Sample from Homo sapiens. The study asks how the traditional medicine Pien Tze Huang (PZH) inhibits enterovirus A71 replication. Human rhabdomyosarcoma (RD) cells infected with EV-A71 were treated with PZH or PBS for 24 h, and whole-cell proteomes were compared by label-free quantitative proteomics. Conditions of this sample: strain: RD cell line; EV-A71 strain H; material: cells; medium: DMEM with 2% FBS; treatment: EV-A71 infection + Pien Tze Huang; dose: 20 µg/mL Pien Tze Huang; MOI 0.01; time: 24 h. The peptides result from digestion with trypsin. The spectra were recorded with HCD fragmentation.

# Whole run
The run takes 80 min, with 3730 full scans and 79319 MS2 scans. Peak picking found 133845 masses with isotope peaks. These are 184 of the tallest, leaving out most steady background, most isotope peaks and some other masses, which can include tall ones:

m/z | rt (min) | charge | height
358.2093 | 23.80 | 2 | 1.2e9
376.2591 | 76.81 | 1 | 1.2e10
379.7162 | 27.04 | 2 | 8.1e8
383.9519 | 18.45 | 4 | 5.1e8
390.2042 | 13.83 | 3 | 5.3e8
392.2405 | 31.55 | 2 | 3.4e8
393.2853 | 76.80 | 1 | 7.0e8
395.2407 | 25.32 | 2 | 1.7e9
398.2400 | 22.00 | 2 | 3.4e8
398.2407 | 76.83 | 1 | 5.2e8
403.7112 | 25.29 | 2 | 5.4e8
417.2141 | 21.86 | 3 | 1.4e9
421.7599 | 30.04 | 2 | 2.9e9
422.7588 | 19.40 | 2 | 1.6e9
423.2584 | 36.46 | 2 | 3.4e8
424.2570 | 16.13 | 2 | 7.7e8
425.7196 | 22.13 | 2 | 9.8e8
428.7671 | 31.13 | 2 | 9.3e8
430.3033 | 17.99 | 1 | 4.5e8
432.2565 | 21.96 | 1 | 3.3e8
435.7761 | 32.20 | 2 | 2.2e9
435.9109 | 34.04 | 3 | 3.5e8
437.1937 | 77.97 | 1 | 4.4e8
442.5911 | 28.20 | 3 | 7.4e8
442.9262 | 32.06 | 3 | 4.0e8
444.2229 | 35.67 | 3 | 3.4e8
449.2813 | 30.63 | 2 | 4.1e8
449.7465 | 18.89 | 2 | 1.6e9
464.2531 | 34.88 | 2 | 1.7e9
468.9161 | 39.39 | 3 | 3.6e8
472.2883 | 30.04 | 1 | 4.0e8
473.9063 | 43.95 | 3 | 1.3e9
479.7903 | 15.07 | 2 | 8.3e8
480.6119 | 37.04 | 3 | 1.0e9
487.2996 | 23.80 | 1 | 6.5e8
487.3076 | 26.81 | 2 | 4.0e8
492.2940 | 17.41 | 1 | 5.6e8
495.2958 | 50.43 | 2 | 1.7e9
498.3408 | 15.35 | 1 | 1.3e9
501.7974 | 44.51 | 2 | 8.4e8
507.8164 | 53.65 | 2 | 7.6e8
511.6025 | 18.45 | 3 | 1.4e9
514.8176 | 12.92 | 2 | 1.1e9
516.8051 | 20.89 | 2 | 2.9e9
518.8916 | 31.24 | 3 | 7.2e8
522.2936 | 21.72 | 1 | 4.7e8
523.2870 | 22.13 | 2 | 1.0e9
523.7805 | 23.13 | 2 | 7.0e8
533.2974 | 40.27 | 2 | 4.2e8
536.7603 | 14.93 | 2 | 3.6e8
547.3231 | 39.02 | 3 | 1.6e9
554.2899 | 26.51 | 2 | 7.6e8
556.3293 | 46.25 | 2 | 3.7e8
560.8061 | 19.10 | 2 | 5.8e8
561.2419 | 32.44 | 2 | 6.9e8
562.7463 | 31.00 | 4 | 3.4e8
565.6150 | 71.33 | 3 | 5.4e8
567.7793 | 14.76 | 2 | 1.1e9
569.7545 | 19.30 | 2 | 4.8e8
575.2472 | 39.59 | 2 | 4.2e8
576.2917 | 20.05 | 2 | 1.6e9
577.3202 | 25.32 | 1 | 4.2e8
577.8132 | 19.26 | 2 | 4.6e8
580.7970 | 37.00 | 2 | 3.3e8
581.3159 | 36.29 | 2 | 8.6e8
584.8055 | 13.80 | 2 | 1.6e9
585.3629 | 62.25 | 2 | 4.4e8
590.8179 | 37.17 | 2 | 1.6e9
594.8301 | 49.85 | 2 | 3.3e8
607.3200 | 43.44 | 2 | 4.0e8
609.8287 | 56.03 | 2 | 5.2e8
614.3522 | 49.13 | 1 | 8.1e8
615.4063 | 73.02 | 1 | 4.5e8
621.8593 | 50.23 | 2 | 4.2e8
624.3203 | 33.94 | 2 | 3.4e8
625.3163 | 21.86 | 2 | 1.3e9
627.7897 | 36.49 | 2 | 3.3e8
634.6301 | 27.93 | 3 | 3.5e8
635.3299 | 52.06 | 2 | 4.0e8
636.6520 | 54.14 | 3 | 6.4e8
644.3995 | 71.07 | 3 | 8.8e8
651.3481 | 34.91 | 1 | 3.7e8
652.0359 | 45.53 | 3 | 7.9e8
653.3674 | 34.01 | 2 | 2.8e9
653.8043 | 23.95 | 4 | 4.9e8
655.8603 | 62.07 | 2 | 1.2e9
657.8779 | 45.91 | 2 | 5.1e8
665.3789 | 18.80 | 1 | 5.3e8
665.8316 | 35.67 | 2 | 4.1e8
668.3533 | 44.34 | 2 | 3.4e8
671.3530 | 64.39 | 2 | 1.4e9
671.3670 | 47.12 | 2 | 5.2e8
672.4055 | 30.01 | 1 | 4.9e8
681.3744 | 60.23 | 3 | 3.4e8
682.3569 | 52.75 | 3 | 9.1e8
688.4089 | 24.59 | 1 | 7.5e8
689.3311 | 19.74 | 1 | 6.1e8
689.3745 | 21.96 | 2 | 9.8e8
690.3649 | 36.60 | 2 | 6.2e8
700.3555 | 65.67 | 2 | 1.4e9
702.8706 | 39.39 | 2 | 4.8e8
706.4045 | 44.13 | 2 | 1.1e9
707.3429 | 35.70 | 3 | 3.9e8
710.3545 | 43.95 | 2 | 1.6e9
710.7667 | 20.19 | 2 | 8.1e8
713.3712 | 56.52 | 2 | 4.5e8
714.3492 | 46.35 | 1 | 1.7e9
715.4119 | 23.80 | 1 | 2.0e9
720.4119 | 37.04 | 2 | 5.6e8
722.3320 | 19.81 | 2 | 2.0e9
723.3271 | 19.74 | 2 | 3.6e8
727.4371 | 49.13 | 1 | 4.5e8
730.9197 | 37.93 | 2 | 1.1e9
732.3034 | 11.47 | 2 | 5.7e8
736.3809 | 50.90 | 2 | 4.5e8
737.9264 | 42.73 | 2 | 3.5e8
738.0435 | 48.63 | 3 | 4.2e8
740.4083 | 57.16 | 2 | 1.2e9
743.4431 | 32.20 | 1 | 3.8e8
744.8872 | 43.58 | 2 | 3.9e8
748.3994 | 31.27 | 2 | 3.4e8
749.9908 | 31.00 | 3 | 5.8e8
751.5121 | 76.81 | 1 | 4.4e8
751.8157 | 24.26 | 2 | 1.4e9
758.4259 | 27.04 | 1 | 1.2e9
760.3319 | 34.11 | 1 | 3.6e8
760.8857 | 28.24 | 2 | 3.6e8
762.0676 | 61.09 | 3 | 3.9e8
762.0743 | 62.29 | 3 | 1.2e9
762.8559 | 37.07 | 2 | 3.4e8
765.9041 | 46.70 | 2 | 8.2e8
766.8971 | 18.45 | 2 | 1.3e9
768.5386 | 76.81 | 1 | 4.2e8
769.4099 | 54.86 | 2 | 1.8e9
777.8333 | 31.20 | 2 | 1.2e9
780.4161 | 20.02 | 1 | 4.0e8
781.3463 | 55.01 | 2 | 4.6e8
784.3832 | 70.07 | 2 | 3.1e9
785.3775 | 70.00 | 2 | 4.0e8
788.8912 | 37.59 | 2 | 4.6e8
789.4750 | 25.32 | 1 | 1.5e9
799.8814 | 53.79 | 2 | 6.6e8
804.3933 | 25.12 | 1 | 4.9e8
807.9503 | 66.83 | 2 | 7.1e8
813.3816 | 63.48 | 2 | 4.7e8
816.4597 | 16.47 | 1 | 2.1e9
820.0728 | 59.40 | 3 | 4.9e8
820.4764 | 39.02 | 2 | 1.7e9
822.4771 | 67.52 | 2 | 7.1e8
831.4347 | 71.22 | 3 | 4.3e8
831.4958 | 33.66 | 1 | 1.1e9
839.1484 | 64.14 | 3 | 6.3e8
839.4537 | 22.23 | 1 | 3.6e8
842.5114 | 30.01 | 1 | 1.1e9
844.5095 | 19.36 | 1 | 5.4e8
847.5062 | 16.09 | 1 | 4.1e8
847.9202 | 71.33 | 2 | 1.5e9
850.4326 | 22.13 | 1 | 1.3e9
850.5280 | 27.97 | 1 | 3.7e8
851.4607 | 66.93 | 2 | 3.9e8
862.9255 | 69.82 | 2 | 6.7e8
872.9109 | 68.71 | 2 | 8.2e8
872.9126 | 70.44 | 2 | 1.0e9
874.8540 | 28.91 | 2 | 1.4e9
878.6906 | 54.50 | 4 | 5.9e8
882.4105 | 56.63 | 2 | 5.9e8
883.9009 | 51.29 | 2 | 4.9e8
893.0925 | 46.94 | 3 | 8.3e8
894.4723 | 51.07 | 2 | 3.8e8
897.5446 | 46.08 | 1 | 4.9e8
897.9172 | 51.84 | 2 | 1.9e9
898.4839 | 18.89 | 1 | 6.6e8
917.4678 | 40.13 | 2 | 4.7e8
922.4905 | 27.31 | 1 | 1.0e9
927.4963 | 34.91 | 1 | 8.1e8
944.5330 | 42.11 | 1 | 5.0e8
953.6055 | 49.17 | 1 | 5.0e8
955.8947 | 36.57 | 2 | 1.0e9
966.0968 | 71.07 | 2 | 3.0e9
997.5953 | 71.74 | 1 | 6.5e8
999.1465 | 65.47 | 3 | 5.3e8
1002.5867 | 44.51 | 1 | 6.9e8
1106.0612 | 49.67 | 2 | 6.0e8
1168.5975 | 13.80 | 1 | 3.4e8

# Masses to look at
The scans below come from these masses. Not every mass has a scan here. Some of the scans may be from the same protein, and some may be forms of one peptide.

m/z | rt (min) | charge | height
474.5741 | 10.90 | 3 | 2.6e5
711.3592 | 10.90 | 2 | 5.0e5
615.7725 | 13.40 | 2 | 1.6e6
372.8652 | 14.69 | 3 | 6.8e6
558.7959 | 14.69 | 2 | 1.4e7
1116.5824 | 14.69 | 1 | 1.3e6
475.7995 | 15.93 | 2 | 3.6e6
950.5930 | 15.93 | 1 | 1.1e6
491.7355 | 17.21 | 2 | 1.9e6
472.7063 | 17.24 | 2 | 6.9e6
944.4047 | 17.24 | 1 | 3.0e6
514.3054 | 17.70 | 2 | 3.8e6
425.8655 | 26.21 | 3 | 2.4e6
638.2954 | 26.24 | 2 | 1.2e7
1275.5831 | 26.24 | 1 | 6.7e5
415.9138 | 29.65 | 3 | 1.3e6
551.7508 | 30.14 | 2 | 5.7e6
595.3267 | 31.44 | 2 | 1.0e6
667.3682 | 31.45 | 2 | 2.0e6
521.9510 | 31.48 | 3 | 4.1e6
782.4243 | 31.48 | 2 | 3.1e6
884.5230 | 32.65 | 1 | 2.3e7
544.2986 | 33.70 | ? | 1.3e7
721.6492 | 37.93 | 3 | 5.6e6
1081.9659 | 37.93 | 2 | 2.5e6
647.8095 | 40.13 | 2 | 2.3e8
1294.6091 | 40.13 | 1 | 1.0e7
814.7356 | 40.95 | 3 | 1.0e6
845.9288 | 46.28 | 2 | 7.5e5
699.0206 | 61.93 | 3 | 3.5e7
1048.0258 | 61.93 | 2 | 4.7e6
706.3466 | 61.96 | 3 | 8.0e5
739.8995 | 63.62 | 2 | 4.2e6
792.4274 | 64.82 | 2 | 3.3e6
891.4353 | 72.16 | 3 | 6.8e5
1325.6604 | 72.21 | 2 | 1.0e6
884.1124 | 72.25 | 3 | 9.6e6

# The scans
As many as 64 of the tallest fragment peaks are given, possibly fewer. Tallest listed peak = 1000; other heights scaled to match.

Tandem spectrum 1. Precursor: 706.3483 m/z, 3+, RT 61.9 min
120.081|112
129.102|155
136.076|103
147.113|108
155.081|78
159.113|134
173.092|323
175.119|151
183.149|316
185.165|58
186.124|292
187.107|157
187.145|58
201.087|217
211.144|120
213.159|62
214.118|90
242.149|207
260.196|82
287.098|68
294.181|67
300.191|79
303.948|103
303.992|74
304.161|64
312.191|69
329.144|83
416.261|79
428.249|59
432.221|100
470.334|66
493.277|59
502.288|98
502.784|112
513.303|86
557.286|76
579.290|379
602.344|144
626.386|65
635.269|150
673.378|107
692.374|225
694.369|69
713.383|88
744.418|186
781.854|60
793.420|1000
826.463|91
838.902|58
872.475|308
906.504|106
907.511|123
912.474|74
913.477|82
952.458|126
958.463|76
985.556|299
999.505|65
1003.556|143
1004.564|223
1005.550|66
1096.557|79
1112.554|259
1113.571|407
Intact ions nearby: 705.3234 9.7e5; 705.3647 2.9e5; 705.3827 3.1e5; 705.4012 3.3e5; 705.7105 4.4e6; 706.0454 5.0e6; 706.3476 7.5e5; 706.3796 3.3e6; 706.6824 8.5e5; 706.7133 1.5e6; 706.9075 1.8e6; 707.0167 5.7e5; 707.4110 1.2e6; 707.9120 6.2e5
Ion assignments:
y1 +K: 147.113
y2 +L: 260.196
y3++ +I: 187.145
y4 +P: 470.334
y5++ +E: 300.191
y13++: 781.854
y16++ +DLL: 952.458
b2 +NV: 214.118
b3 +D: 329.144
y1-H2O: 129.102
a2: 186.124
Sequence: NVDLLSDMVQEHDEPILK and a sodium ion in place of a proton (+21.982 Da), position not fixed by the fragments
Conf.: 40%
Alternative assignments: something else (60%)
Protein: Nucleosome assembly protein 1-like 1 (NAP1L1, P55209), if the peptide is right

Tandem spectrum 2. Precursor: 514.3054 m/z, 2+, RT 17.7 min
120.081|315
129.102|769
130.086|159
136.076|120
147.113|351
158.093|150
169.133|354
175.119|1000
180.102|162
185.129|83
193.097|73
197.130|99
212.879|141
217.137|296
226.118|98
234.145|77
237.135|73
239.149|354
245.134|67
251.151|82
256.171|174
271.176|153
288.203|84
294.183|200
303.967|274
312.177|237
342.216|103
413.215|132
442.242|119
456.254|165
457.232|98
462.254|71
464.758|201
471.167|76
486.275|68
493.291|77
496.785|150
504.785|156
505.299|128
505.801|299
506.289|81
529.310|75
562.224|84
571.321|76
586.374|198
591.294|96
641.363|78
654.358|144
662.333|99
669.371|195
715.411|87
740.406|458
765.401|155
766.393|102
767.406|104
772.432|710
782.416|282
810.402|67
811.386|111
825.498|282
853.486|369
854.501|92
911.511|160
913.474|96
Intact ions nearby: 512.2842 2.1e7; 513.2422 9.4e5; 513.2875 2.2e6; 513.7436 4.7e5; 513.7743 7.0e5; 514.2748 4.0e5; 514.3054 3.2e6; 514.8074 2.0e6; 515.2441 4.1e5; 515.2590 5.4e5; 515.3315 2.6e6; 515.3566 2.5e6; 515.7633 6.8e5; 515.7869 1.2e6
Ion assignments:
y1 +R: 175.119
y2 +L: 288.203
y6: 586.374
y7 +E: 715.411
y8 +G: 772.432
b4: 442.242
b7 +AGV: 669.371
b8 +A: 740.406
b9 +L: 853.486
y1-NH3: 158.093
y2-NH3: 271.176
y3-NH3: 342.216
y9-NH3: 911.511
y9-NH3++: 456.254
b2-NH3: 239.149
a9: 825.498
precursor-H2O++: 505.299
Sequence: VRGEAGVALR
Conf.: 99%
Protein: Tripartite motif-containing protein 72 (TRIM72, Q6ZMU5)

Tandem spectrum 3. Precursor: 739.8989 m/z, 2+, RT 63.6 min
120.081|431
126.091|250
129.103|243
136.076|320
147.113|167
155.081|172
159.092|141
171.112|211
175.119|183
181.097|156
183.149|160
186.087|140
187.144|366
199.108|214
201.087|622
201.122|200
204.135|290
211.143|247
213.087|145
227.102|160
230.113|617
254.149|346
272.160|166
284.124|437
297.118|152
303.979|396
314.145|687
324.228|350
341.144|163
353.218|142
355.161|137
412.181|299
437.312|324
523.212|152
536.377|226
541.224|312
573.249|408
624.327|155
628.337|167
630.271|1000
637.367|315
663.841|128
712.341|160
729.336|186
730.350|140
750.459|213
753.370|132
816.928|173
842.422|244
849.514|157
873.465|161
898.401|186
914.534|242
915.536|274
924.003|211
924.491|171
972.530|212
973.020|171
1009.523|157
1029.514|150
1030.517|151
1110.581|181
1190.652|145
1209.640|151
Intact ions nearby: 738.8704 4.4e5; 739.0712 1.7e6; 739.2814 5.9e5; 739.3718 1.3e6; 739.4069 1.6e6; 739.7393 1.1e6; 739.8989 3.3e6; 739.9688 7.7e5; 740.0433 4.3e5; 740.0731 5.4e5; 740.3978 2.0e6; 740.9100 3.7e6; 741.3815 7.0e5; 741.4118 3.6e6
Ion assignments:
y6: 573.249
y7 +G: 630.271
y8 +V: 729.336
y9 +L: 842.422
b2 +NA: 186.087
b3 +Q: 314.145
b6 +PLL: 637.367
b7 +L: 750.459
b8 +V: 849.514
y2-H2O: 201.087
b3-NH3: 297.118
internal VGP: 254.149
internal GPE: 284.124
internal PLL: 324.228
internal GPEG: 341.144
internal PEGA: 355.161
internal PLLL: 437.312
internal PLLLV: 536.377
Sequence: NAQPLLLVGPEGAEA
Conf.: 90%
Protein: Tripartite motif-containing protein 72 (TRIM72, Q6ZMU5)

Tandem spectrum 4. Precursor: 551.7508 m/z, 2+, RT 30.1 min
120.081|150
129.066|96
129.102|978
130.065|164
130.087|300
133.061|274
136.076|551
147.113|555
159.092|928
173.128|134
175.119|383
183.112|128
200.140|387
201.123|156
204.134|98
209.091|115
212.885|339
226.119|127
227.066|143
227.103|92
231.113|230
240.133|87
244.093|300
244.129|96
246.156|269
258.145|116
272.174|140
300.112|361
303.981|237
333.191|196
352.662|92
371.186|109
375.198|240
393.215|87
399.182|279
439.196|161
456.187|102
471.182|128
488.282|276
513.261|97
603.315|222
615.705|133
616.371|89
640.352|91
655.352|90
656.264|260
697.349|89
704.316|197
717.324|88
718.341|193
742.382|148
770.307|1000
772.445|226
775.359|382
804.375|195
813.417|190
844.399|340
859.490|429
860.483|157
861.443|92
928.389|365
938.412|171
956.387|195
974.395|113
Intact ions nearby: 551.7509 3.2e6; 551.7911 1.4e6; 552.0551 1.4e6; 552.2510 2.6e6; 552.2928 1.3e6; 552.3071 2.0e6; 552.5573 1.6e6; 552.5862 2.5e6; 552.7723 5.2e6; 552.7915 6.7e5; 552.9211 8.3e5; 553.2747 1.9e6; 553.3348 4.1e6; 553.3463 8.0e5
Ion assignments:
y1 +K: 147.113
y2 +W: 333.191
y5 +PC(+57.02)N: 704.316
y5++: 352.662
b2 +C(+39.99)R: 300.112
b3 +V: 399.182
b5 +PC(+57.02): 656.264
b6 +N: 770.307
b7 +W: 956.387
y1-H2O: 129.102
y1-NH3: 130.087
a3: 371.186
a7: 928.389
internal RVPC(+57.02): 513.261
imm W: 159.092
Sequence: C(+39.99)RVPC(+57.02)NWK
Conf.: 65%
Alternative assignments: something else (35%)
Protein: Midkine (MDK, P21741), if the peptide is right

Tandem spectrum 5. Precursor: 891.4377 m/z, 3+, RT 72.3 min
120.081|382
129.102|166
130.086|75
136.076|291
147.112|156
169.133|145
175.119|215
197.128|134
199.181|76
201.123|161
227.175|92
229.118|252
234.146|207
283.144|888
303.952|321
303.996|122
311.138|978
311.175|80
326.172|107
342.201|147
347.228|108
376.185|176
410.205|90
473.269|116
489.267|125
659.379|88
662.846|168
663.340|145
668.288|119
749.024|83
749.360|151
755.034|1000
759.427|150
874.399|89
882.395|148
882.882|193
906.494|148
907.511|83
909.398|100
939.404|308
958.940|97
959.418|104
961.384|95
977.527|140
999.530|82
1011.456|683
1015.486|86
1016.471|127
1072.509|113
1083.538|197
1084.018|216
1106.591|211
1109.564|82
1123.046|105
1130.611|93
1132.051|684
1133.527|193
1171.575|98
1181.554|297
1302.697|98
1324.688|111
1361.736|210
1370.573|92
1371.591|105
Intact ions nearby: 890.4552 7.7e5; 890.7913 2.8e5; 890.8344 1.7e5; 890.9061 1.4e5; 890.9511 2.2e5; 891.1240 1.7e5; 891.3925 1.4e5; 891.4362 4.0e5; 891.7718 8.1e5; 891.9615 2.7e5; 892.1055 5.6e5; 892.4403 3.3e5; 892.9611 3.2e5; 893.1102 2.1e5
Ion assignments:
y1 +K: 147.112
y2 +S: 234.146
y3 +L: 347.228
y7: 759.427
y8 +F: 906.494
y9 +A: 977.527
y9++: 489.267
y10 +E: 1106.591
y12 +PV: 1302.697
y20++: 1083.538
y21++ +P: 1132.051
y21+++: 755.034
b2 +FY: 311.138
b3 +V: 410.205
b12: 1370.573
y1-H2O: 129.102
y1-NH3: 130.086
y21-H2O++: 1123.046
a2: 283.144
internal PVE: 326.172
internal PPTQED: 668.288
imm F: 120.081
imm Y: 136.076
Sequence: FYVPPTQEDGVDPVEAFAQNVLSK + a sodium ion in place of a proton (+21.982 Da) (site open)
Conf.: 40%
Alternative assignments: something else (60%)
Protein: FACT complex subunit SSRP1 (SSRP1, Q08945), if the peptide is right

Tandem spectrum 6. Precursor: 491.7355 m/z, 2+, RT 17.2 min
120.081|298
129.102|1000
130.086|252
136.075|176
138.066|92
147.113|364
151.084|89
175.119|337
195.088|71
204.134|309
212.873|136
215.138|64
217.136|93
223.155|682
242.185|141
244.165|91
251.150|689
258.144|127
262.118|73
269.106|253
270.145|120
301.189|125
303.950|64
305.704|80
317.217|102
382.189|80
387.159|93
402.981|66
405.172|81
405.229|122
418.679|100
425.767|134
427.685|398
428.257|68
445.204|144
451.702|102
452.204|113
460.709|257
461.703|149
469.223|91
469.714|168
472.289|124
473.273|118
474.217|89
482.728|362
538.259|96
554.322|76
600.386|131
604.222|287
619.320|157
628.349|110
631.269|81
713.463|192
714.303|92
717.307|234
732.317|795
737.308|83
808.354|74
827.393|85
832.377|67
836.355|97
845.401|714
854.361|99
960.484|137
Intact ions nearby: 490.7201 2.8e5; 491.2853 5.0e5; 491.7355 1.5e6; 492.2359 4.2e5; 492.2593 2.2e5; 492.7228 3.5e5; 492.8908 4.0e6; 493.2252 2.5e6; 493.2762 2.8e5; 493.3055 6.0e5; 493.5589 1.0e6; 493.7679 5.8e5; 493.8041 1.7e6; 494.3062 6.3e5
Ion assignments:
y1 +K: 147.113
y3 +FE(+21.98): 445.204
y5 +GE: 631.269
y6 +T: 732.317
y7 +L: 845.401
b2 +HL: 251.150
b5 +TGE: 538.259
b7 +FE(+21.98): 836.355
b7++: 418.679
y1-H2O: 129.102
y1-NH3: 130.086
y6-H2O: 714.303
y7-H2O: 827.393
a2: 223.155
a7: 808.354
precursor-H2O++: 482.728
imm F: 120.081
Sequence: HLTGEFEK + a sodium ion in place of a proton (+21.982 Da) (site open)
Conf.: 90%
Protein: GTP-binding nuclear protein Ran (RAN, P62826)

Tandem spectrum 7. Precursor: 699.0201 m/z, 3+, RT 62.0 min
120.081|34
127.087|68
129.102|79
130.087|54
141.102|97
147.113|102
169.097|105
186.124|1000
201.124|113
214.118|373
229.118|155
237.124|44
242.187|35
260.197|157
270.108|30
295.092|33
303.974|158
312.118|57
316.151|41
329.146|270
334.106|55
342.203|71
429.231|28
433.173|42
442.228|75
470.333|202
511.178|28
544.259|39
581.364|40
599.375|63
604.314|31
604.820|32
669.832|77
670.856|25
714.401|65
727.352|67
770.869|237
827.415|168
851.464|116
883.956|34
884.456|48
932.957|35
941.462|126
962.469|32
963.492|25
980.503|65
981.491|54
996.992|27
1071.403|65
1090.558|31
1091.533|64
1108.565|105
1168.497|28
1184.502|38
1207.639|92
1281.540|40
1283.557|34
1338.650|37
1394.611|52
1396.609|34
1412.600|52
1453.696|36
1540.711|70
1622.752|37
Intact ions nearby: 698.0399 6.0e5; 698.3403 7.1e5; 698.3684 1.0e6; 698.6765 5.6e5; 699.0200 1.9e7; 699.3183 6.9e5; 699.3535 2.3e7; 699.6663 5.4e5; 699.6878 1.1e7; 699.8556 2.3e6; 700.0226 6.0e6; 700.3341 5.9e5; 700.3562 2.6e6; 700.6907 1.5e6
Ion assignments:
y1 +K: 147.113
y2 +L: 260.197
y4 +PI: 470.333
y5 +E: 599.375
y6 +D: 714.401
y7 +H: 851.464
y8 +E: 980.503
y9 +Q: 1108.565
y10 +V: 1207.639
y10++: 604.314
y11 +M: 1338.650
y11++: 669.832
y12 +D: 1453.696
y12++: 727.352
y13 +S: 1540.711
y13++: 770.869
y14++ +L: 827.415
y15++ +L: 883.956
y16++ +D: 941.462
b2 +NV: 214.118
b3 +D: 329.146
b4 +L: 442.228
y1-H2O: 129.102
y1-NH3: 130.087
y2-H2O: 242.187
y5-H2O: 581.364
y8-NH3: 963.492
y9-H2O: 1090.558
y9-NH3: 1091.533
y16-NH3++: 932.957
b3-NH3: 312.118
a2: 186.124
internal LS: 201.124
internal DL: 229.118
internal LSD: 316.151
internal SDM: 334.106
internal DLL: 342.203
internal DLLS: 429.231
internal SDMV: 433.173
internal EHDE: 511.178
y10++ isotope: 604.820
y15++ isotope: 884.456
Sequence: NVDLLSDMVQEHDEPILK
Conf.: 99%
Protein: Nucleosome assembly protein 1-like 1 (NAP1L1, P55209)

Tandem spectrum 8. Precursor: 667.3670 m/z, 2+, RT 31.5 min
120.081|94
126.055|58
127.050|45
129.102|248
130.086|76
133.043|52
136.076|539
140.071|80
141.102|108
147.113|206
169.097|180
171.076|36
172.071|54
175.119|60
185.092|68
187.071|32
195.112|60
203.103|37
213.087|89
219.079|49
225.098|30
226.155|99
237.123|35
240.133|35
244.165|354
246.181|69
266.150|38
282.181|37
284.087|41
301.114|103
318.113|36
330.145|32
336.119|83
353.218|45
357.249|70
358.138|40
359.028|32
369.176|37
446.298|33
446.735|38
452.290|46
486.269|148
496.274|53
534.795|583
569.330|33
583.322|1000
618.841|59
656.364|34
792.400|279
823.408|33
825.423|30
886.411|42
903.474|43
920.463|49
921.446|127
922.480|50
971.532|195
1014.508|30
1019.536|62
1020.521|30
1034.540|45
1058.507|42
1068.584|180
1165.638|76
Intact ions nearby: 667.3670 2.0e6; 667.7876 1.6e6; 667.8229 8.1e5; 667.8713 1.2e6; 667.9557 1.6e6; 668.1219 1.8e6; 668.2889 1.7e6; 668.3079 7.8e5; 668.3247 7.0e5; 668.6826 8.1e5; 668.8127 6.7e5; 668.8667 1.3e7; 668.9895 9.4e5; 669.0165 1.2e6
Ion assignments:
y1 +K: 147.113
y2 +V: 246.181
y8: 971.532
y8++: 486.269
y9 +P: 1068.584
y9++: 534.795
y10 +P: 1165.638
y10++: 583.322
y11++ +A: 618.841
b2 +PA: 169.097
b3 +P: 266.150
y1-H2O: 129.102
y1-NH3: 130.086
a2: 141.102
internal PP: 195.112
internal PK: 226.155
Sequence: PAPPPKENAWVK
Conf.: 99%
Protein: Eukaryotic translation initiation factor 4B (EIF4B, P23588)

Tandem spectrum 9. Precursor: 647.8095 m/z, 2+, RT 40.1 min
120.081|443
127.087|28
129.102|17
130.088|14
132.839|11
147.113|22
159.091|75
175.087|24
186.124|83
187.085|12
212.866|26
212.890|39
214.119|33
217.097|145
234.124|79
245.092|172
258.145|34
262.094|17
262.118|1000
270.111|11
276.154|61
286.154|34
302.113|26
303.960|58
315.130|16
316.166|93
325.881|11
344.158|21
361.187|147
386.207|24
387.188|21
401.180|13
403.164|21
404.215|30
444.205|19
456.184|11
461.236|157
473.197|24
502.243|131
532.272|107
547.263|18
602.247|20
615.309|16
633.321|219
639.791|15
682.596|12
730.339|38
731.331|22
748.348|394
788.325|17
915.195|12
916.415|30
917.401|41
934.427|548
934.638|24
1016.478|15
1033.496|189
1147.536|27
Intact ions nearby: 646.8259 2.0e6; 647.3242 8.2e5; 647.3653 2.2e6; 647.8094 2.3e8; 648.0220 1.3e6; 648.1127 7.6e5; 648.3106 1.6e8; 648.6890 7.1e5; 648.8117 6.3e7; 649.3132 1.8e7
Ion assignments:
y1 +K: 147.113
y2 +E: 276.154
y3 +Q: 404.215
y4 +G: 461.236
y5 +A: 532.272
y6 +T: 633.321
y7 +D: 748.348
y8 +W: 934.427
y9 +V: 1033.496
y10 +N: 1147.536
b2 +FN: 262.118
b3 +V: 361.187
b4 +W: 547.263
y1-H2O: 129.102
y1-NH3: 130.088
y2-H2O: 258.145
y3-H2O: 386.207
y3-NH3: 387.188
y4-NH3: 444.205
y6-H2O: 615.309
y7-H2O: 730.339
y8-H2O: 916.415
y8-NH3: 917.401
y9-NH3: 1016.478
b2-NH3: 245.092
b3-NH3: 344.158
a2: 234.124
internal NV-CO: 186.124
internal NV: 214.119
internal VW: 286.154
internal WD: 302.113
internal GQE: 315.130
internal VWD: 401.180
internal WDT: 403.164
imm F: 120.081
imm W: 159.091
Sequence: FNVWDTAGQEK
Conf.: 99%
Protein: GTP-binding nuclear protein Ran (RAN, P62826)

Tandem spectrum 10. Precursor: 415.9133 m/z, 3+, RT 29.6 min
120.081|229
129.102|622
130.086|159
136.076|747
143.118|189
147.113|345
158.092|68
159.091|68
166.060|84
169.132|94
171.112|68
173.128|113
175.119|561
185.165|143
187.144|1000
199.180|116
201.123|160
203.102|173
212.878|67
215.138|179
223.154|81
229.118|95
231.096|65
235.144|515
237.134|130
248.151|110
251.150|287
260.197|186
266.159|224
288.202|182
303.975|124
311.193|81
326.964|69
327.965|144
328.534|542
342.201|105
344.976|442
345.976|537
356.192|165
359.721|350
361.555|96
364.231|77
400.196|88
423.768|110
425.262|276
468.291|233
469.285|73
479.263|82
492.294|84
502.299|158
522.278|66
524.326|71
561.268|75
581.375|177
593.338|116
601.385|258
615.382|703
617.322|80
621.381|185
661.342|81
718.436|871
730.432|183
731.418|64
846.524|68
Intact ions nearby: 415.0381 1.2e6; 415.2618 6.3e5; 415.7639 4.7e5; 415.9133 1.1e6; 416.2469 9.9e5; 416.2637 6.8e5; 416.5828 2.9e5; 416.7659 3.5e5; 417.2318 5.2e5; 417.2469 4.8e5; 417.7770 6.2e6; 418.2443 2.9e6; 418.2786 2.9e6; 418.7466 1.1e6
Ion assignments:
y1 +R: 175.119
y2 +I: 288.202
y3 +H: 425.262
y4 +V: 524.326
y5 +P: 621.381
y5++: 311.193
y6 +P: 718.436
y6++: 359.721
y7 +K: 846.524
y7++: 423.768
y8++ +H: 492.294
y8+++: 328.534
y9+++ +V: 361.555
b3 +YVH: 400.196
y1-NH3: 158.092
a2: 235.144
imm Y: 136.076
Sequence: YVHKPPVHIR
Conf.: 99%
Protein: FACT complex subunit SSRP1 (SSRP1, Q08945)

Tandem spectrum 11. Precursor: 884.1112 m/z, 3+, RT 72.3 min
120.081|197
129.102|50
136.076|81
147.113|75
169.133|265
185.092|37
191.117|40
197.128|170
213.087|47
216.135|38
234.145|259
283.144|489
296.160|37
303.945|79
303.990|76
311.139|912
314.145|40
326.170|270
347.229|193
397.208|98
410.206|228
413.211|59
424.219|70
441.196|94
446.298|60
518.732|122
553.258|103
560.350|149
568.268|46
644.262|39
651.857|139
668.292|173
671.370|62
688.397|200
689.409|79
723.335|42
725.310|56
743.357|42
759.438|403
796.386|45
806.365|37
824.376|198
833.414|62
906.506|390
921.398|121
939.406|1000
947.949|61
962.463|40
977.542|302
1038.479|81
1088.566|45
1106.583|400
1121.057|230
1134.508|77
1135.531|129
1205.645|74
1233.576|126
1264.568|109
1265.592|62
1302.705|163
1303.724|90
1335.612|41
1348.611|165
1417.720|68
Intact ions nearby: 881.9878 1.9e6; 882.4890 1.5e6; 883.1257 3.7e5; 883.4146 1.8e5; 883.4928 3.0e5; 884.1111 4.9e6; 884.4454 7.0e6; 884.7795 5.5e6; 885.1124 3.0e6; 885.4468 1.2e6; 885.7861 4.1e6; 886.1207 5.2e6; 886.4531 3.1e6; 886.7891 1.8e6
Ion assignments:
y1 +K: 147.113
y2 +S: 234.145
y3 +L: 347.229
y4 +V: 446.298
y6 +QN: 688.397
y7 +A: 759.438
y8 +F: 906.506
y9 +A: 977.542
y10 +E: 1106.583
y11 +V: 1205.645
y12 +P: 1302.705
y12++: 651.857
y13 +D: 1417.720
y21++: 1121.057
b2 +FY: 311.139
b3 +V: 410.206
b7: 833.414
b8 +E: 962.463
b10 +DG: 1134.508
b11 +V: 1233.576
b12 +D: 1348.611
y1-H2O: 129.102
y2-H2O: 216.135
y6-NH3: 671.370
y10-H2O: 1088.566
a2: 283.144
internal VP-CO: 169.133
internal DP-CO: 185.092
internal VP: 197.128
internal DP: 213.087
internal PPT: 296.160
internal AQN: 314.145
internal PVE: 326.170
internal PVEA: 397.208
internal AQNV: 413.211
internal PPTQ: 424.219
internal DPVE: 441.196
internal PPTQE: 553.258
internal PPTQED: 668.292
imm F: 120.081
imm Y: 136.076
Sequence: FYVPPTQEDGVDPVEAFAQNVLSK
Conf.: 99%
Protein: FACT complex subunit SSRP1 (SSRP1, Q08945)

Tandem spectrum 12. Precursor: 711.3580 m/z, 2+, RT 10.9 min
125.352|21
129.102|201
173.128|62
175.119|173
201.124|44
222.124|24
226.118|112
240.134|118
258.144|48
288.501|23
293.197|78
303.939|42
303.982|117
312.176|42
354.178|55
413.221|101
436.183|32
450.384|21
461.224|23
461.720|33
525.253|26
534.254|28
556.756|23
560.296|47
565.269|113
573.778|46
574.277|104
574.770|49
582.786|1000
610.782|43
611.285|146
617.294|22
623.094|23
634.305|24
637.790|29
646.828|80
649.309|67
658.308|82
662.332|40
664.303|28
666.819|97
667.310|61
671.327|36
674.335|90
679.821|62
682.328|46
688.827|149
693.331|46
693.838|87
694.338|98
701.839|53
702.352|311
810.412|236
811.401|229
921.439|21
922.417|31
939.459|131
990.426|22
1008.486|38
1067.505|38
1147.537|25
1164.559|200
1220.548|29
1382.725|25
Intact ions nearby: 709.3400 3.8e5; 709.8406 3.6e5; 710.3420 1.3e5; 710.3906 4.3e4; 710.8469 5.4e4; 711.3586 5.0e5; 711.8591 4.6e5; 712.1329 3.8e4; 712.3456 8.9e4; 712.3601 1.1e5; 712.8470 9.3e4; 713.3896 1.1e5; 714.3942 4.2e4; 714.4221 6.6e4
Ion assignments:
y1 +R: 175.119
y2 +H: 312.176
y3 +T: 413.221
y4 +F: 560.296
y5 +N: 674.335
y6 +H: 811.401
y7 +Q: 939.459
y8 +Q: 1067.505
y8++: 534.254
y9 +P: 1164.559
y9++: 582.786
y10++ +K: 646.828
b2 +EK: 258.144
y7-H2O: 921.439
y7-NH3: 922.417
y7-H2O++: 461.224
y7-NH3++: 461.720
y8-H2O++: 525.253
y9-NH3: 1147.537
y9-H2O++: 573.778
y9-NH3++: 574.277
b2-H2O: 240.134
precursor-H2O++: 702.352
internal PQ: 226.118
internal PQQ: 354.178
Sequence: EKPQQHNFTHR
Conf.: 99%
Protein: Transducin beta-like protein 2 (TBL2, Q9Y4P3)

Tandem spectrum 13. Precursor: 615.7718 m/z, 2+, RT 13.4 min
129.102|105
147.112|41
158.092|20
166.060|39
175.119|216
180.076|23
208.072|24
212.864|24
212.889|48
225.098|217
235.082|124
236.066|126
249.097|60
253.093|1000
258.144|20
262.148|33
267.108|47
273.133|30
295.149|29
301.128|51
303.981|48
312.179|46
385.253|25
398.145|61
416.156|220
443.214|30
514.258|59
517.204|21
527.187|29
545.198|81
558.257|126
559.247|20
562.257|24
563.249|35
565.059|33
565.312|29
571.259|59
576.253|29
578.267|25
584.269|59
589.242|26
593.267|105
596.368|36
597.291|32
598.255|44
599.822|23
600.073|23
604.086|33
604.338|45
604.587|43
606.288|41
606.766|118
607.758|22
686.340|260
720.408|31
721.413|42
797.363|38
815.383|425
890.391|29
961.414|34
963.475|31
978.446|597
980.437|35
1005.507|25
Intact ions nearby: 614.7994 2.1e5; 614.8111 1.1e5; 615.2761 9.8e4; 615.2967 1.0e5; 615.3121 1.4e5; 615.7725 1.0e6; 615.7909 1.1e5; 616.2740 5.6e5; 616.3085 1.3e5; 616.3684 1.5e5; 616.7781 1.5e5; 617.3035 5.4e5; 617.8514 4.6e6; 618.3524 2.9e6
Ion assignments:
y1 +R: 175.119
y2 +H: 312.179
y3 +M: 443.214
y4 +A: 514.258
y6 +AT: 686.340
y7 +E: 815.383
y8 +Y: 978.446
y9++ +H: 558.257
b2 +DH: 253.093
b3 +Y: 416.156
b4 +E: 545.198
y1-NH3: 158.092
y2-NH3: 295.149
y5-H2O: 597.291
y8-NH3: 961.414
b2-H2O: 235.082
b3-H2O: 398.145
b4-H2O: 527.187
a2: 225.098
a4: 517.204
precursor-H2O++: 606.766
internal HY-CO: 273.133
internal HY: 301.128
Sequence: DHYEATAMHR
Conf.: 99%
Protein: 26S proteasome non-ATPase regulatory subunit 10 (PSMD10, O75832)

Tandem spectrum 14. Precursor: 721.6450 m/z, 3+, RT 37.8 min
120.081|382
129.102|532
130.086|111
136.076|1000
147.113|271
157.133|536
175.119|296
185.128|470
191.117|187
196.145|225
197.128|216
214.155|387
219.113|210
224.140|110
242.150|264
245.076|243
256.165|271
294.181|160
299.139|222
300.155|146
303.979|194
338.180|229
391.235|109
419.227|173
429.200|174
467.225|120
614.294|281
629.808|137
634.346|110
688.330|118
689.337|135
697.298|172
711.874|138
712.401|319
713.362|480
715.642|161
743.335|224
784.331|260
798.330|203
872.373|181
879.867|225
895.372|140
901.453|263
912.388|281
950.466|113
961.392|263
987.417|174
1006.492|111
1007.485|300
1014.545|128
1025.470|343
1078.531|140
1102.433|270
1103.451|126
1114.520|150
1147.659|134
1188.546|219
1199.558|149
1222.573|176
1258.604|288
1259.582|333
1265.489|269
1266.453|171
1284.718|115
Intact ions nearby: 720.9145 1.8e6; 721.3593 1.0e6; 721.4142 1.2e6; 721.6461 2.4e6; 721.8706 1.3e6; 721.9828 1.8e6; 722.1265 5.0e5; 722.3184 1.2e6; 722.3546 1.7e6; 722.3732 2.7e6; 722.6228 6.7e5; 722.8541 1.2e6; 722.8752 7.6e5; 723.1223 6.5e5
Ion assignments:
y1 +R: 175.119
y2 +Y: 338.180
y3 +E: 467.225
y4 +F: 614.294
y5 +E: 743.335
y6 +E: 872.373
y8 +DD: 1102.433
y9 +Y: 1265.489
y10++ +K: 697.298
y12++ +SD: 798.330
y13++ +Y: 879.867
y14++ +Y: 961.392
b2 +QI: 242.150
y4-NH3++: 299.139
b2-H2O: 224.140
a2: 214.155
precursor-H2O+++: 715.642
imm F: 120.081
imm Y: 136.076
Sequence: QIYYSDKYDDEEFEYR
Conf.: 99%
Protein: Cyclin-dependent kinases regulatory subunit 1 (CKS1B, P61024)
Apparently also in the isolation window: IAAYLQSDQFC(+57.02)K [z=2] - y1 147.113, b2 185.128, b3 256.165, b4 419.227, y6 784.331, y7 912.388, y8 1025.470

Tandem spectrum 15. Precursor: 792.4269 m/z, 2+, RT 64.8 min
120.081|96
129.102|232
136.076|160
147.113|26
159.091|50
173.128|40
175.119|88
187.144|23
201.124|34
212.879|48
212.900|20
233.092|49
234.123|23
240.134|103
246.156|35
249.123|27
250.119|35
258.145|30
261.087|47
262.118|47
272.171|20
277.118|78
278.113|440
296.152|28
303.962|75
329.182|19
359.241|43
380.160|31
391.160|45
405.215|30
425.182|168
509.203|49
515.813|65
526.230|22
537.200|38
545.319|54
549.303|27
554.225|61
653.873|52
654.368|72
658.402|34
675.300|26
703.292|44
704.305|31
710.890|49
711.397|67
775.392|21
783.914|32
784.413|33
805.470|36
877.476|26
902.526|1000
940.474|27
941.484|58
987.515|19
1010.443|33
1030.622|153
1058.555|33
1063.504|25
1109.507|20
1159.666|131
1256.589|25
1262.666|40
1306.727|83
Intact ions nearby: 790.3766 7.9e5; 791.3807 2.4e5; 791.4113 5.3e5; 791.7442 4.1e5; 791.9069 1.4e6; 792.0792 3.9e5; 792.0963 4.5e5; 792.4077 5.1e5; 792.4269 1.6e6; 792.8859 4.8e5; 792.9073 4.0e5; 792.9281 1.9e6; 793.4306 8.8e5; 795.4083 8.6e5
Ion assignments:
y1 +R: 175.119
y2 +A: 246.156
y3 +L: 359.241
y4 +W: 545.319
y5 +L: 658.402
y6 +F: 805.470
y7 +P: 902.526
y8 +K: 1030.622
y8++: 515.813
y9 +E: 1159.666
y10 +F: 1306.727
y10++: 653.873
y11++ +N: 710.890
b2 +YN: 278.113
b3 +F: 425.182
b4 +E: 554.225
b2-NH3: 261.087
b4-NH3: 537.200
a2: 250.119
a4: 526.230
precursor-NH3++: 783.914
internal NF-CO: 234.123
internal EK-H2O: 240.134
internal FE-CO: 249.123
internal EK: 258.145
internal NF: 262.118
internal FE: 277.118
internal NFE: 391.160
internal FEK: 405.215
imm F: 120.081
imm Y: 136.076
imm W: 159.091
y10++ isotope: 654.368
y11++ isotope: 711.397
precursor-NH3++ isotope: 784.413
Sequence: YNFEKPFLWLAR
Conf.: 99%
Protein: GTP-binding nuclear protein Ran (RAN, P62826)

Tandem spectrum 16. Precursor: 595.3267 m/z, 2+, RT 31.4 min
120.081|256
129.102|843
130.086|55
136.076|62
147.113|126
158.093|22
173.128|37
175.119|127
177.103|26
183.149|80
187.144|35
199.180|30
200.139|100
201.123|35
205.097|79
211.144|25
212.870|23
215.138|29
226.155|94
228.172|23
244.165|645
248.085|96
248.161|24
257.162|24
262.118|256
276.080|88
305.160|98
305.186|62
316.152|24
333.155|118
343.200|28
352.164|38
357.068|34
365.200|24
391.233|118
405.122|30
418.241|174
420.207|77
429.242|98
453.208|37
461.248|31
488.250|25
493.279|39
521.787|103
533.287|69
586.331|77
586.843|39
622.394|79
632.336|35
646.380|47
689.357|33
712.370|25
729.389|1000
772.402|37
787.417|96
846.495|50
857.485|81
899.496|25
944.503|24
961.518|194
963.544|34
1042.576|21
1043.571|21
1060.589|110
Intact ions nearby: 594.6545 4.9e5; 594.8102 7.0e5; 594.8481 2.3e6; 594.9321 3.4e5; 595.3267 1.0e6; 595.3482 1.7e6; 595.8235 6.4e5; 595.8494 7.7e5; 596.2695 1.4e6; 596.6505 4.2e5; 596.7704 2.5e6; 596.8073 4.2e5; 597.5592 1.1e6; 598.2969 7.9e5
Ion assignments:
y1 +R: 175.119
y4 +TAA: 418.241
y6 +VD: 632.336
y7 +P: 729.389
y7++: 365.200
y8 +K: 857.485
y8++: 429.242
y10++ +GA: 493.279
y11 +G: 1042.576
y11++: 521.787
b2 +FG: 205.097
b3 +G: 262.118
b4 +A: 333.155
b5 +K: 461.248
b8 +PVD: 772.402
y1-NH3: 158.093
y7-NH3: 712.370
a2: 177.103
a4: 305.160
internal GAK: 257.162
internal VDT: 316.152
imm F: 120.081
y11 isotope: 1043.571
Sequence: FGGAKPVDTAAR
Conf.: 90%
Protein: Eukaryotic translation initiation factor 4B (EIF4B, P23588)

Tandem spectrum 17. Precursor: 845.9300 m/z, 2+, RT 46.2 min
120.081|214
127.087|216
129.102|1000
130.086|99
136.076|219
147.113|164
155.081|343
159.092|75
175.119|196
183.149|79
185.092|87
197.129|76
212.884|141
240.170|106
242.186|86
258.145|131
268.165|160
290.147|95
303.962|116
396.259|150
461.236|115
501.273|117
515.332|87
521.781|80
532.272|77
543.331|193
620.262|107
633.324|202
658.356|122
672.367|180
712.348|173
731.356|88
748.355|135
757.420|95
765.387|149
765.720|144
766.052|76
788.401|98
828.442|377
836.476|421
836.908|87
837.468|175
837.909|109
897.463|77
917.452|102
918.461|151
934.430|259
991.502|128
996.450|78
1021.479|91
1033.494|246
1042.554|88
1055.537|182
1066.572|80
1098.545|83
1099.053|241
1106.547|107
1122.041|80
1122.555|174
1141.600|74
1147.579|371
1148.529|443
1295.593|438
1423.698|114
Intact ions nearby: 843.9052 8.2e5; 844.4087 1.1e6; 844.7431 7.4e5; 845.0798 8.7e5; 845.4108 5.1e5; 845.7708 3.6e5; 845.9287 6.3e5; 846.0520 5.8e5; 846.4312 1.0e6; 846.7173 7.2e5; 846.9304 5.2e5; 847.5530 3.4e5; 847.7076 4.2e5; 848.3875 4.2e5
Compared with scan 9, the neutral mass is about 396.24 Da heavier. Shared peaks include that scan's y1, y4, y5, y6, y7, y8 and y9. Moved by the same mass: scan 9's b2 to 658.356 (b6 here), b3 to 757.420 (b7 here).
Ion assignments:
y1 +K: 147.113
y4 +GQE: 461.236
y5 +A: 532.272
y6 +T: 633.324
y7 +D: 748.355
y8 +W: 934.430
y9 +V: 1033.494
y10 +N(+0.98): 1148.529
y11 +F: 1295.593
y12 +K: 1423.698
y12++: 712.348
b2 +GP: 155.081
b3 +I: 268.165
b4 +K: 396.259
b5 +F: 543.331
b6 +N(+0.98): 658.356
b7 +V: 757.420
y1-H2O: 129.102
y1-NH3: 130.086
y2-H2O: 258.145
a2: 127.087
a3: 240.170
a5: 515.332
precursor-H2O++: 836.908
internal IK: 242.186
imm F: 120.081
imm W: 159.092
Sequence: GPIKFN(+0.98)VWDTAGQEK
Conf.: 99%
Protein: GTP-binding nuclear protein Ran (RAN, P62826)

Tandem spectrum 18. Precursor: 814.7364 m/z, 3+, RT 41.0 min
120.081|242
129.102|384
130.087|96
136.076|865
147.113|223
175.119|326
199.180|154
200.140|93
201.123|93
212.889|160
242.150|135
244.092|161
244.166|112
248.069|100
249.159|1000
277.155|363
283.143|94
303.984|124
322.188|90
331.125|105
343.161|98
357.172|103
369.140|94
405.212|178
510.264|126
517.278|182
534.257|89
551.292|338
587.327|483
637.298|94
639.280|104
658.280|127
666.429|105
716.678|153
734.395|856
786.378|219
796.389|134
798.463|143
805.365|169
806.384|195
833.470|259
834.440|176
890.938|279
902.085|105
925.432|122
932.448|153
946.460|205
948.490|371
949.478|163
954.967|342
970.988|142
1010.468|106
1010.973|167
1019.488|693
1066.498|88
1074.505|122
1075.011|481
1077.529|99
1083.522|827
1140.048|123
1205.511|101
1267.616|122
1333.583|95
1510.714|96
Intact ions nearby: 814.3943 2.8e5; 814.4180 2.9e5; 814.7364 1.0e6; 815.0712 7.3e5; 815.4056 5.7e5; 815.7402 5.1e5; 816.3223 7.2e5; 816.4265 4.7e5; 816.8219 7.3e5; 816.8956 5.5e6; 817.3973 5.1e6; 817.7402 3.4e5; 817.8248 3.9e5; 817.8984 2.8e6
Ion assignments:
y1 +R: 175.119
y5: 587.327
y6 +F: 734.395
y7 +V: 833.470
y8 +D: 948.490
y13: 1510.714
y15++ +NR: 890.938
y16++ +Q: 954.967
y17++ +E: 1019.488
y18++ +Q: 1083.522
y19++ +L: 1140.048
b2 +YL: 277.155
b3 +Q: 405.212
b4 +E: 534.257
b7 +QNR: 932.448
b13++: 805.365
y16-NH3++: 946.460
y17-NH3++: 1010.973
y18-H2O++: 1074.505
y18-NH3++: 1075.011
a2: 249.159
internal LQ: 242.150
internal QD: 244.092
internal SQD: 331.125
internal QDV: 343.161
imm F: 120.081
imm Y: 136.076
Sequence: YLQEQNRPYSSQDVFGNLQR
Conf.: 99%
Protein: Homologous-pairing protein 2 homolog (PSMC3IP, Q9P2W1)

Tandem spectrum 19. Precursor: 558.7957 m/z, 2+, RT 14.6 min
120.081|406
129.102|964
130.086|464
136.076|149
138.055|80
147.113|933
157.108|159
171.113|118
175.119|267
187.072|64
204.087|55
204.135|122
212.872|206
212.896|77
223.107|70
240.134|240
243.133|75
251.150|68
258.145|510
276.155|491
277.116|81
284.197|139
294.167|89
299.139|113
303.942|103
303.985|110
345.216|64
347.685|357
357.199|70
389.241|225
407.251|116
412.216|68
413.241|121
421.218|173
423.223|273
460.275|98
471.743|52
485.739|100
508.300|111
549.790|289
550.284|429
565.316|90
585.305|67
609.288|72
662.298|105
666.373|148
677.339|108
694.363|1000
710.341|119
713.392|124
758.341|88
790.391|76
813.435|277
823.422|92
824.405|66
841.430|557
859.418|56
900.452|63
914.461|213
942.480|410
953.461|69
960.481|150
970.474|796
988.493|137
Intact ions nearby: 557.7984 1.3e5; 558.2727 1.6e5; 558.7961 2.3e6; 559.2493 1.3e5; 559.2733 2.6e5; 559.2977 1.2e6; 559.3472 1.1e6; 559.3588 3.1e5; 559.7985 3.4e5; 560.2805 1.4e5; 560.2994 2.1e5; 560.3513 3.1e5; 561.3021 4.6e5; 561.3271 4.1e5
Compared with scan 6, this peptide measures about 134.12 Da heavier. Recurring here: scan 6's y1. Moved by the same mass, divided by the ion's charge: scan 6's b7 to 970.474 (b8 here), b7++ to 485.739 (b8++ here).
Ion assignments:
y1 +K: 147.113
y2 +E: 276.155
y3 +F: 423.223
y5 +GE: 609.288
y6 +T: 710.341
y7 +L: 823.422
y7++: 412.216
y8 +H: 960.481
b2 +RH: 294.167
b3 +L: 407.251
b4 +T: 508.300
b5 +G: 565.316
b6 +E: 694.363
b6++: 347.685
b7 +F: 841.430
b7++: 421.218
b8 +E: 970.474
b8++: 485.739
y1-H2O: 129.102
y1-NH3: 130.086
y2-H2O: 258.145
y8-H2O++: 471.743
b3-H2O: 389.241
b6-NH3: 677.339
b7-NH3: 824.405
a7: 813.435
a8: 942.480
precursor-H2O++: 549.790
precursor-NH3++: 550.284
internal GE: 187.072
internal HL: 251.150
internal EF: 277.116
imm F: 120.081
Sequence: RHLTGEFEK
Conf.: 99%
Protein: GTP-binding nuclear protein Ran (RAN, P62826)

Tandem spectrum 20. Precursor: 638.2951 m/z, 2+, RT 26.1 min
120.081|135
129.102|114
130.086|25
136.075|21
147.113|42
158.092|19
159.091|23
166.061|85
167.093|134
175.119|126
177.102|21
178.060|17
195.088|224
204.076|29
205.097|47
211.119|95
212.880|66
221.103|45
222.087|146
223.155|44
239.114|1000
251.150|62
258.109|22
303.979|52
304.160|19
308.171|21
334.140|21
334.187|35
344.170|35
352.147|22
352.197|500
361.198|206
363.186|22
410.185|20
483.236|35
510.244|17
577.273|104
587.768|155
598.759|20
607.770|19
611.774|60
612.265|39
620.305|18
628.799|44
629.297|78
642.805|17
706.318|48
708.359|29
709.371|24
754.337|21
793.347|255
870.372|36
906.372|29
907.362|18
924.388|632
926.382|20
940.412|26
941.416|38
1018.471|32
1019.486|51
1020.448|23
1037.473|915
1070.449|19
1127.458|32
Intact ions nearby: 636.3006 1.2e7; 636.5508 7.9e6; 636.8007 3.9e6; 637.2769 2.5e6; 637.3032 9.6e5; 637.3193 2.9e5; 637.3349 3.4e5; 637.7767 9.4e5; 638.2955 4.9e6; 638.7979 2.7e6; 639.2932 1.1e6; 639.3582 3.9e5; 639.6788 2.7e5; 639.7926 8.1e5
Ion assignments:
y1 +R: 175.119
y2 +W: 361.198
y4 +SE: 577.273
y5 +E: 706.318
y6 +S: 793.347
y7 +M: 924.388
y8 +L: 1037.473
y9++ +H: 587.768
b2 +TH: 239.114
b3 +L: 352.197
b4 +M: 483.236
y1-NH3: 158.092
y2-NH3: 344.170
y7-H2O: 906.372
y7-NH3: 907.362
y8-NH3: 1020.448
b2-H2O: 221.103
b3-H2O: 334.187
a2: 211.119
internal HL-CO: 223.155
internal HL: 251.150
imm W: 159.091
Sequence: THLMSESEWR
Conf.: 99%
Protein: Cyclin-dependent kinases regulatory subunit 1 (CKS1B, P61024)

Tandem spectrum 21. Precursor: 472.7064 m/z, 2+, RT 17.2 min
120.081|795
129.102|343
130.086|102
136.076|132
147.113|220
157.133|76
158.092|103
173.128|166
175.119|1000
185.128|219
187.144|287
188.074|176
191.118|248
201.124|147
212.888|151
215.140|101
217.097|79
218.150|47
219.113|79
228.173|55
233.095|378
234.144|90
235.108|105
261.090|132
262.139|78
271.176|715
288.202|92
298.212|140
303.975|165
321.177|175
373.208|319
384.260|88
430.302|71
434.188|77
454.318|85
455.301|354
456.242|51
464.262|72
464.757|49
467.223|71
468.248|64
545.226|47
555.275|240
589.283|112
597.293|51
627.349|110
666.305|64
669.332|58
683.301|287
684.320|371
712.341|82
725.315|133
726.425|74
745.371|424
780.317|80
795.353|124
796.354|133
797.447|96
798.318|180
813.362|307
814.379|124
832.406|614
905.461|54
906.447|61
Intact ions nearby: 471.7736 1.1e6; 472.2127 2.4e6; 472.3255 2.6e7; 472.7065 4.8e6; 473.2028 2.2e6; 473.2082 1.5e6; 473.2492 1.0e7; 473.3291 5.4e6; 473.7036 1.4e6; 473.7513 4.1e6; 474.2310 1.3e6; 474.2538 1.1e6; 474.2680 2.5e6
Ion assignments:
y1 +K: 147.113
y2 +S: 234.144
y3 +S: 321.177
y4 +F: 468.248
y5 +S: 555.275
y6 +E: 684.320
y7 +E: 813.362
b2 +ME: 261.090
y1-H2O: 129.102
y1-NH3: 130.086
y6-H2O: 666.305
y7-H2O: 795.353
a2: 233.095
imm F: 120.081
Sequence: MEESFSSK
Conf.: 99%
Protein: Lamina-associated polypeptide 2, isoforms beta/gamma (TMPO, P42167)

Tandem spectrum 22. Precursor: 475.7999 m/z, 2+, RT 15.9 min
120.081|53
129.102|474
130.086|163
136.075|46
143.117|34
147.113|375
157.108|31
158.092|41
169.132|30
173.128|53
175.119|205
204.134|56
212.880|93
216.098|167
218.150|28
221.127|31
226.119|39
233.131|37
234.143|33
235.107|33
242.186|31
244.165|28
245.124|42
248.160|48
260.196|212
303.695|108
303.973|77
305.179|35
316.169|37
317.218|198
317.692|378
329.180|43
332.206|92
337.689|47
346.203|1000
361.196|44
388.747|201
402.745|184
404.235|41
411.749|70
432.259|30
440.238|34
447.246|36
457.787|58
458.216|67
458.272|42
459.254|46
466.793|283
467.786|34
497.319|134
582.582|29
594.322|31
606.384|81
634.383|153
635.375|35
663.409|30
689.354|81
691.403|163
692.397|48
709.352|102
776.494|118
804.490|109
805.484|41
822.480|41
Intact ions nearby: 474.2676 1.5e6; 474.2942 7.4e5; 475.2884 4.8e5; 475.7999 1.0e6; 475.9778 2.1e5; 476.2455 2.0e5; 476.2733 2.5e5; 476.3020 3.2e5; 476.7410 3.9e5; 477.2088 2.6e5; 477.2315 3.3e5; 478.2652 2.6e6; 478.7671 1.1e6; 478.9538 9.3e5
Ion assignments:
y1 +K: 147.113
y2 +L: 260.196
y3 +G: 317.218
b5: 497.319
b6 +H: 634.383
b6++: 317.692
b7 +G: 691.403
b7++: 346.203
b8 +L: 804.490
b8++: 402.745
y1-H2O: 129.102
y1-NH3: 130.086
y2-H2O: 242.186
b7-NH3++: 337.689
a6: 606.384
a7: 663.409
precursor-H2O++: 466.793
Sequence: RVALGHGLK
Conf.: 98%
Protein: FACT complex subunit SSRP1 (SSRP1, Q08945)

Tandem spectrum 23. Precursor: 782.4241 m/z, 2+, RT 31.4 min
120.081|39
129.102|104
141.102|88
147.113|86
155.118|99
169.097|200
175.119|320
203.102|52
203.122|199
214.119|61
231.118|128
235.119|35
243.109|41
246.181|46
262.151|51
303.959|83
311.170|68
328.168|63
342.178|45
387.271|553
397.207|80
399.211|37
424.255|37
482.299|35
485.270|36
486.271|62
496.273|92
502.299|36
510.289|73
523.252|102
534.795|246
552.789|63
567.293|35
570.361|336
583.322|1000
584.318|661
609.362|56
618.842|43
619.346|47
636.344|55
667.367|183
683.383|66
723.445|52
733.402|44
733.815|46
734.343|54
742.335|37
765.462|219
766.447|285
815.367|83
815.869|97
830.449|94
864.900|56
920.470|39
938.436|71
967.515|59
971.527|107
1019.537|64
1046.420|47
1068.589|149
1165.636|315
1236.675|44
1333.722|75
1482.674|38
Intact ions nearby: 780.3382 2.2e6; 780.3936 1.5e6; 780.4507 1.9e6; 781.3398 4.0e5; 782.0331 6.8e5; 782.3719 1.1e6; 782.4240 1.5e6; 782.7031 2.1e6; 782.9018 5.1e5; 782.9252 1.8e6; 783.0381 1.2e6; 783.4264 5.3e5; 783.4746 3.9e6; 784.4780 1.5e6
Relative to scan 8, the neutral mass is about 230.11 Da heavier. Recurring here: that scan's y2, y8, y8++, y9, y9++, y10, y10++ and y11++. Shifted by that mass: that scan's b2 to 399.211 (b4 here).
Ion assignments:
y1 +K: 147.113
y2 +V: 246.181
y8: 971.527
y8++: 486.271
y9 +P: 1068.589
y9++: 534.795
y10 +P: 1165.636
y10++: 583.322
y11 +A: 1236.675
y11++: 618.842
y12 +P: 1333.722
y12++: 667.367
b2 +VM: 231.118
b3 +P: 328.168
b4 +A: 399.211
y1-H2O: 129.102
a2: 203.122
y11++ isotope: 619.346
Sequence: VMPAPPPKENAWVK
Conf.: 99%
Protein: Eukaryotic translation initiation factor 4B (EIF4B, P23588)

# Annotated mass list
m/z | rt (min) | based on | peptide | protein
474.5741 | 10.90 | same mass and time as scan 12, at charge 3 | EKPQQHNFTHR | TBL2
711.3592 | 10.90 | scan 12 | EKPQQHNFTHR | TBL2
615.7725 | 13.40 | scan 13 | DHYEATAMHR | PSMD10
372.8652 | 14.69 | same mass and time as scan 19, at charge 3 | RHLTGEFEK | RAN
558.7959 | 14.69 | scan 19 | RHLTGEFEK | RAN
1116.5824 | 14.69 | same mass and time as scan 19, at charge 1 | RHLTGEFEK | RAN
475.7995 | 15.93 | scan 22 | RVALGHGLK | SSRP1
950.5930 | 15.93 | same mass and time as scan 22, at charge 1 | RVALGHGLK | SSRP1
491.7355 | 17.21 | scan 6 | HLTGEFEK and a sodium ion in place of a proton (+21.982 Da), position not fixed by the fragments | RAN
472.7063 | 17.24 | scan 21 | MEESFSSK | TMPO
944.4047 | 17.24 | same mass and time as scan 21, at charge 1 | MEESFSSK | TMPO
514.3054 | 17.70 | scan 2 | VRGEAGVALR | TRIM72
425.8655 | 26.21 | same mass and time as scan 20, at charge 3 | THLMSESEWR | CKS1B
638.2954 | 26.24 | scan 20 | THLMSESEWR | CKS1B
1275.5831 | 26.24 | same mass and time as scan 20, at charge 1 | THLMSESEWR | CKS1B
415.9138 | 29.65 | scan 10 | YVHKPPVHIR | SSRP1
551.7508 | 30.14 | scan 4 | C(+39.99)RVPC(+57.02)NWK (uncertain) | MDK, if the peptide is right
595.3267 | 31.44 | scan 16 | FGGAKPVDTAAR | EIF4B
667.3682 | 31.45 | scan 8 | PAPPPKENAWVK | EIF4B
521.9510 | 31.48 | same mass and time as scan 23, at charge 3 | VMPAPPPKENAWVK | EIF4B
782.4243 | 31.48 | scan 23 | VMPAPPPKENAWVK | EIF4B
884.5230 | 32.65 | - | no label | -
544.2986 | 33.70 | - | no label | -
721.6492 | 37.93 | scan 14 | QIYYSDKYDDEEFEYR | CKS1B
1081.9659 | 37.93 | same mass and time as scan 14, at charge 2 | QIYYSDKYDDEEFEYR | CKS1B
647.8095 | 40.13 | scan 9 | FNVWDTAGQEK | RAN
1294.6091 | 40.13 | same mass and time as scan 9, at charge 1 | FNVWDTAGQEK | RAN
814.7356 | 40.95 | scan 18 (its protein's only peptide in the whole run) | YLQEQNRPYSSQDVFGNLQR | PSMC3IP (rests on one peptide)
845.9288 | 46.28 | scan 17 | GPIKFN(+0.98)VWDTAGQEK | RAN
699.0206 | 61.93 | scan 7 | NVDLLSDMVQEHDEPILK | NAP1L1
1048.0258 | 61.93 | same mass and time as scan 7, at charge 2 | NVDLLSDMVQEHDEPILK | NAP1L1
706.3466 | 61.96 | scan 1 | NVDLLSDMVQEHDEPILK, carrying a sodium ion in place of a proton (+21.982 Da) at an undetermined site (only a guess) | NAP1L1, if the peptide is right
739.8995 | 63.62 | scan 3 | NAQPLLLVGPEGAEA | TRIM72
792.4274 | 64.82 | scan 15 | YNFEKPFLWLAR | RAN
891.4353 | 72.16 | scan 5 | FYVPPTQEDGVDPVEAFAQNVLSK + a sodium ion in place of a proton (+21.982 Da) (site open) (only a guess) | SSRP1, if the peptide is right
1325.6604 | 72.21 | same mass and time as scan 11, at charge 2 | FYVPPTQEDGVDPVEAFAQNVLSK | SSRP1
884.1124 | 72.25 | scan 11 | FYVPPTQEDGVDPVEAFAQNVLSK | SSRP1

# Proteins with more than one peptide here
- Scans 2 and 3: 2 peptides of Tripartite motif-containing protein 72 (TRIM72, Q6ZMU5). These scans cover residues 197-206 and 463-477 of its 477 residues.
- Scans 6, 9, 15, 17 and 19: 5 peptides of GTP-binding nuclear protein Ran (RAN, P62826). These scans cover residues 29-37, 57-71 and 155-166 of its 216 residues.
- Scans 8, 16 and 23: 3 peptides of Eukaryotic translation initiation factor 4B (EIF4B, P23588). These scans cover residues 361-372 and 473-486 of its 611 residues.
- Scans 10, 11 and 22: 3 peptides of FACT complex subunit SSRP1 (SSRP1, Q08945). These scans cover residues 55-63, 165-188 and 361-370 of its 709 residues. Scan 5 may belong here too.
- Scans 14 and 20: 2 peptides of Cyclin-dependent kinases regulatory subunit 1 (CKS1B, P61024). These scans cover residues 5-20 and 35-44 of its 79 residues.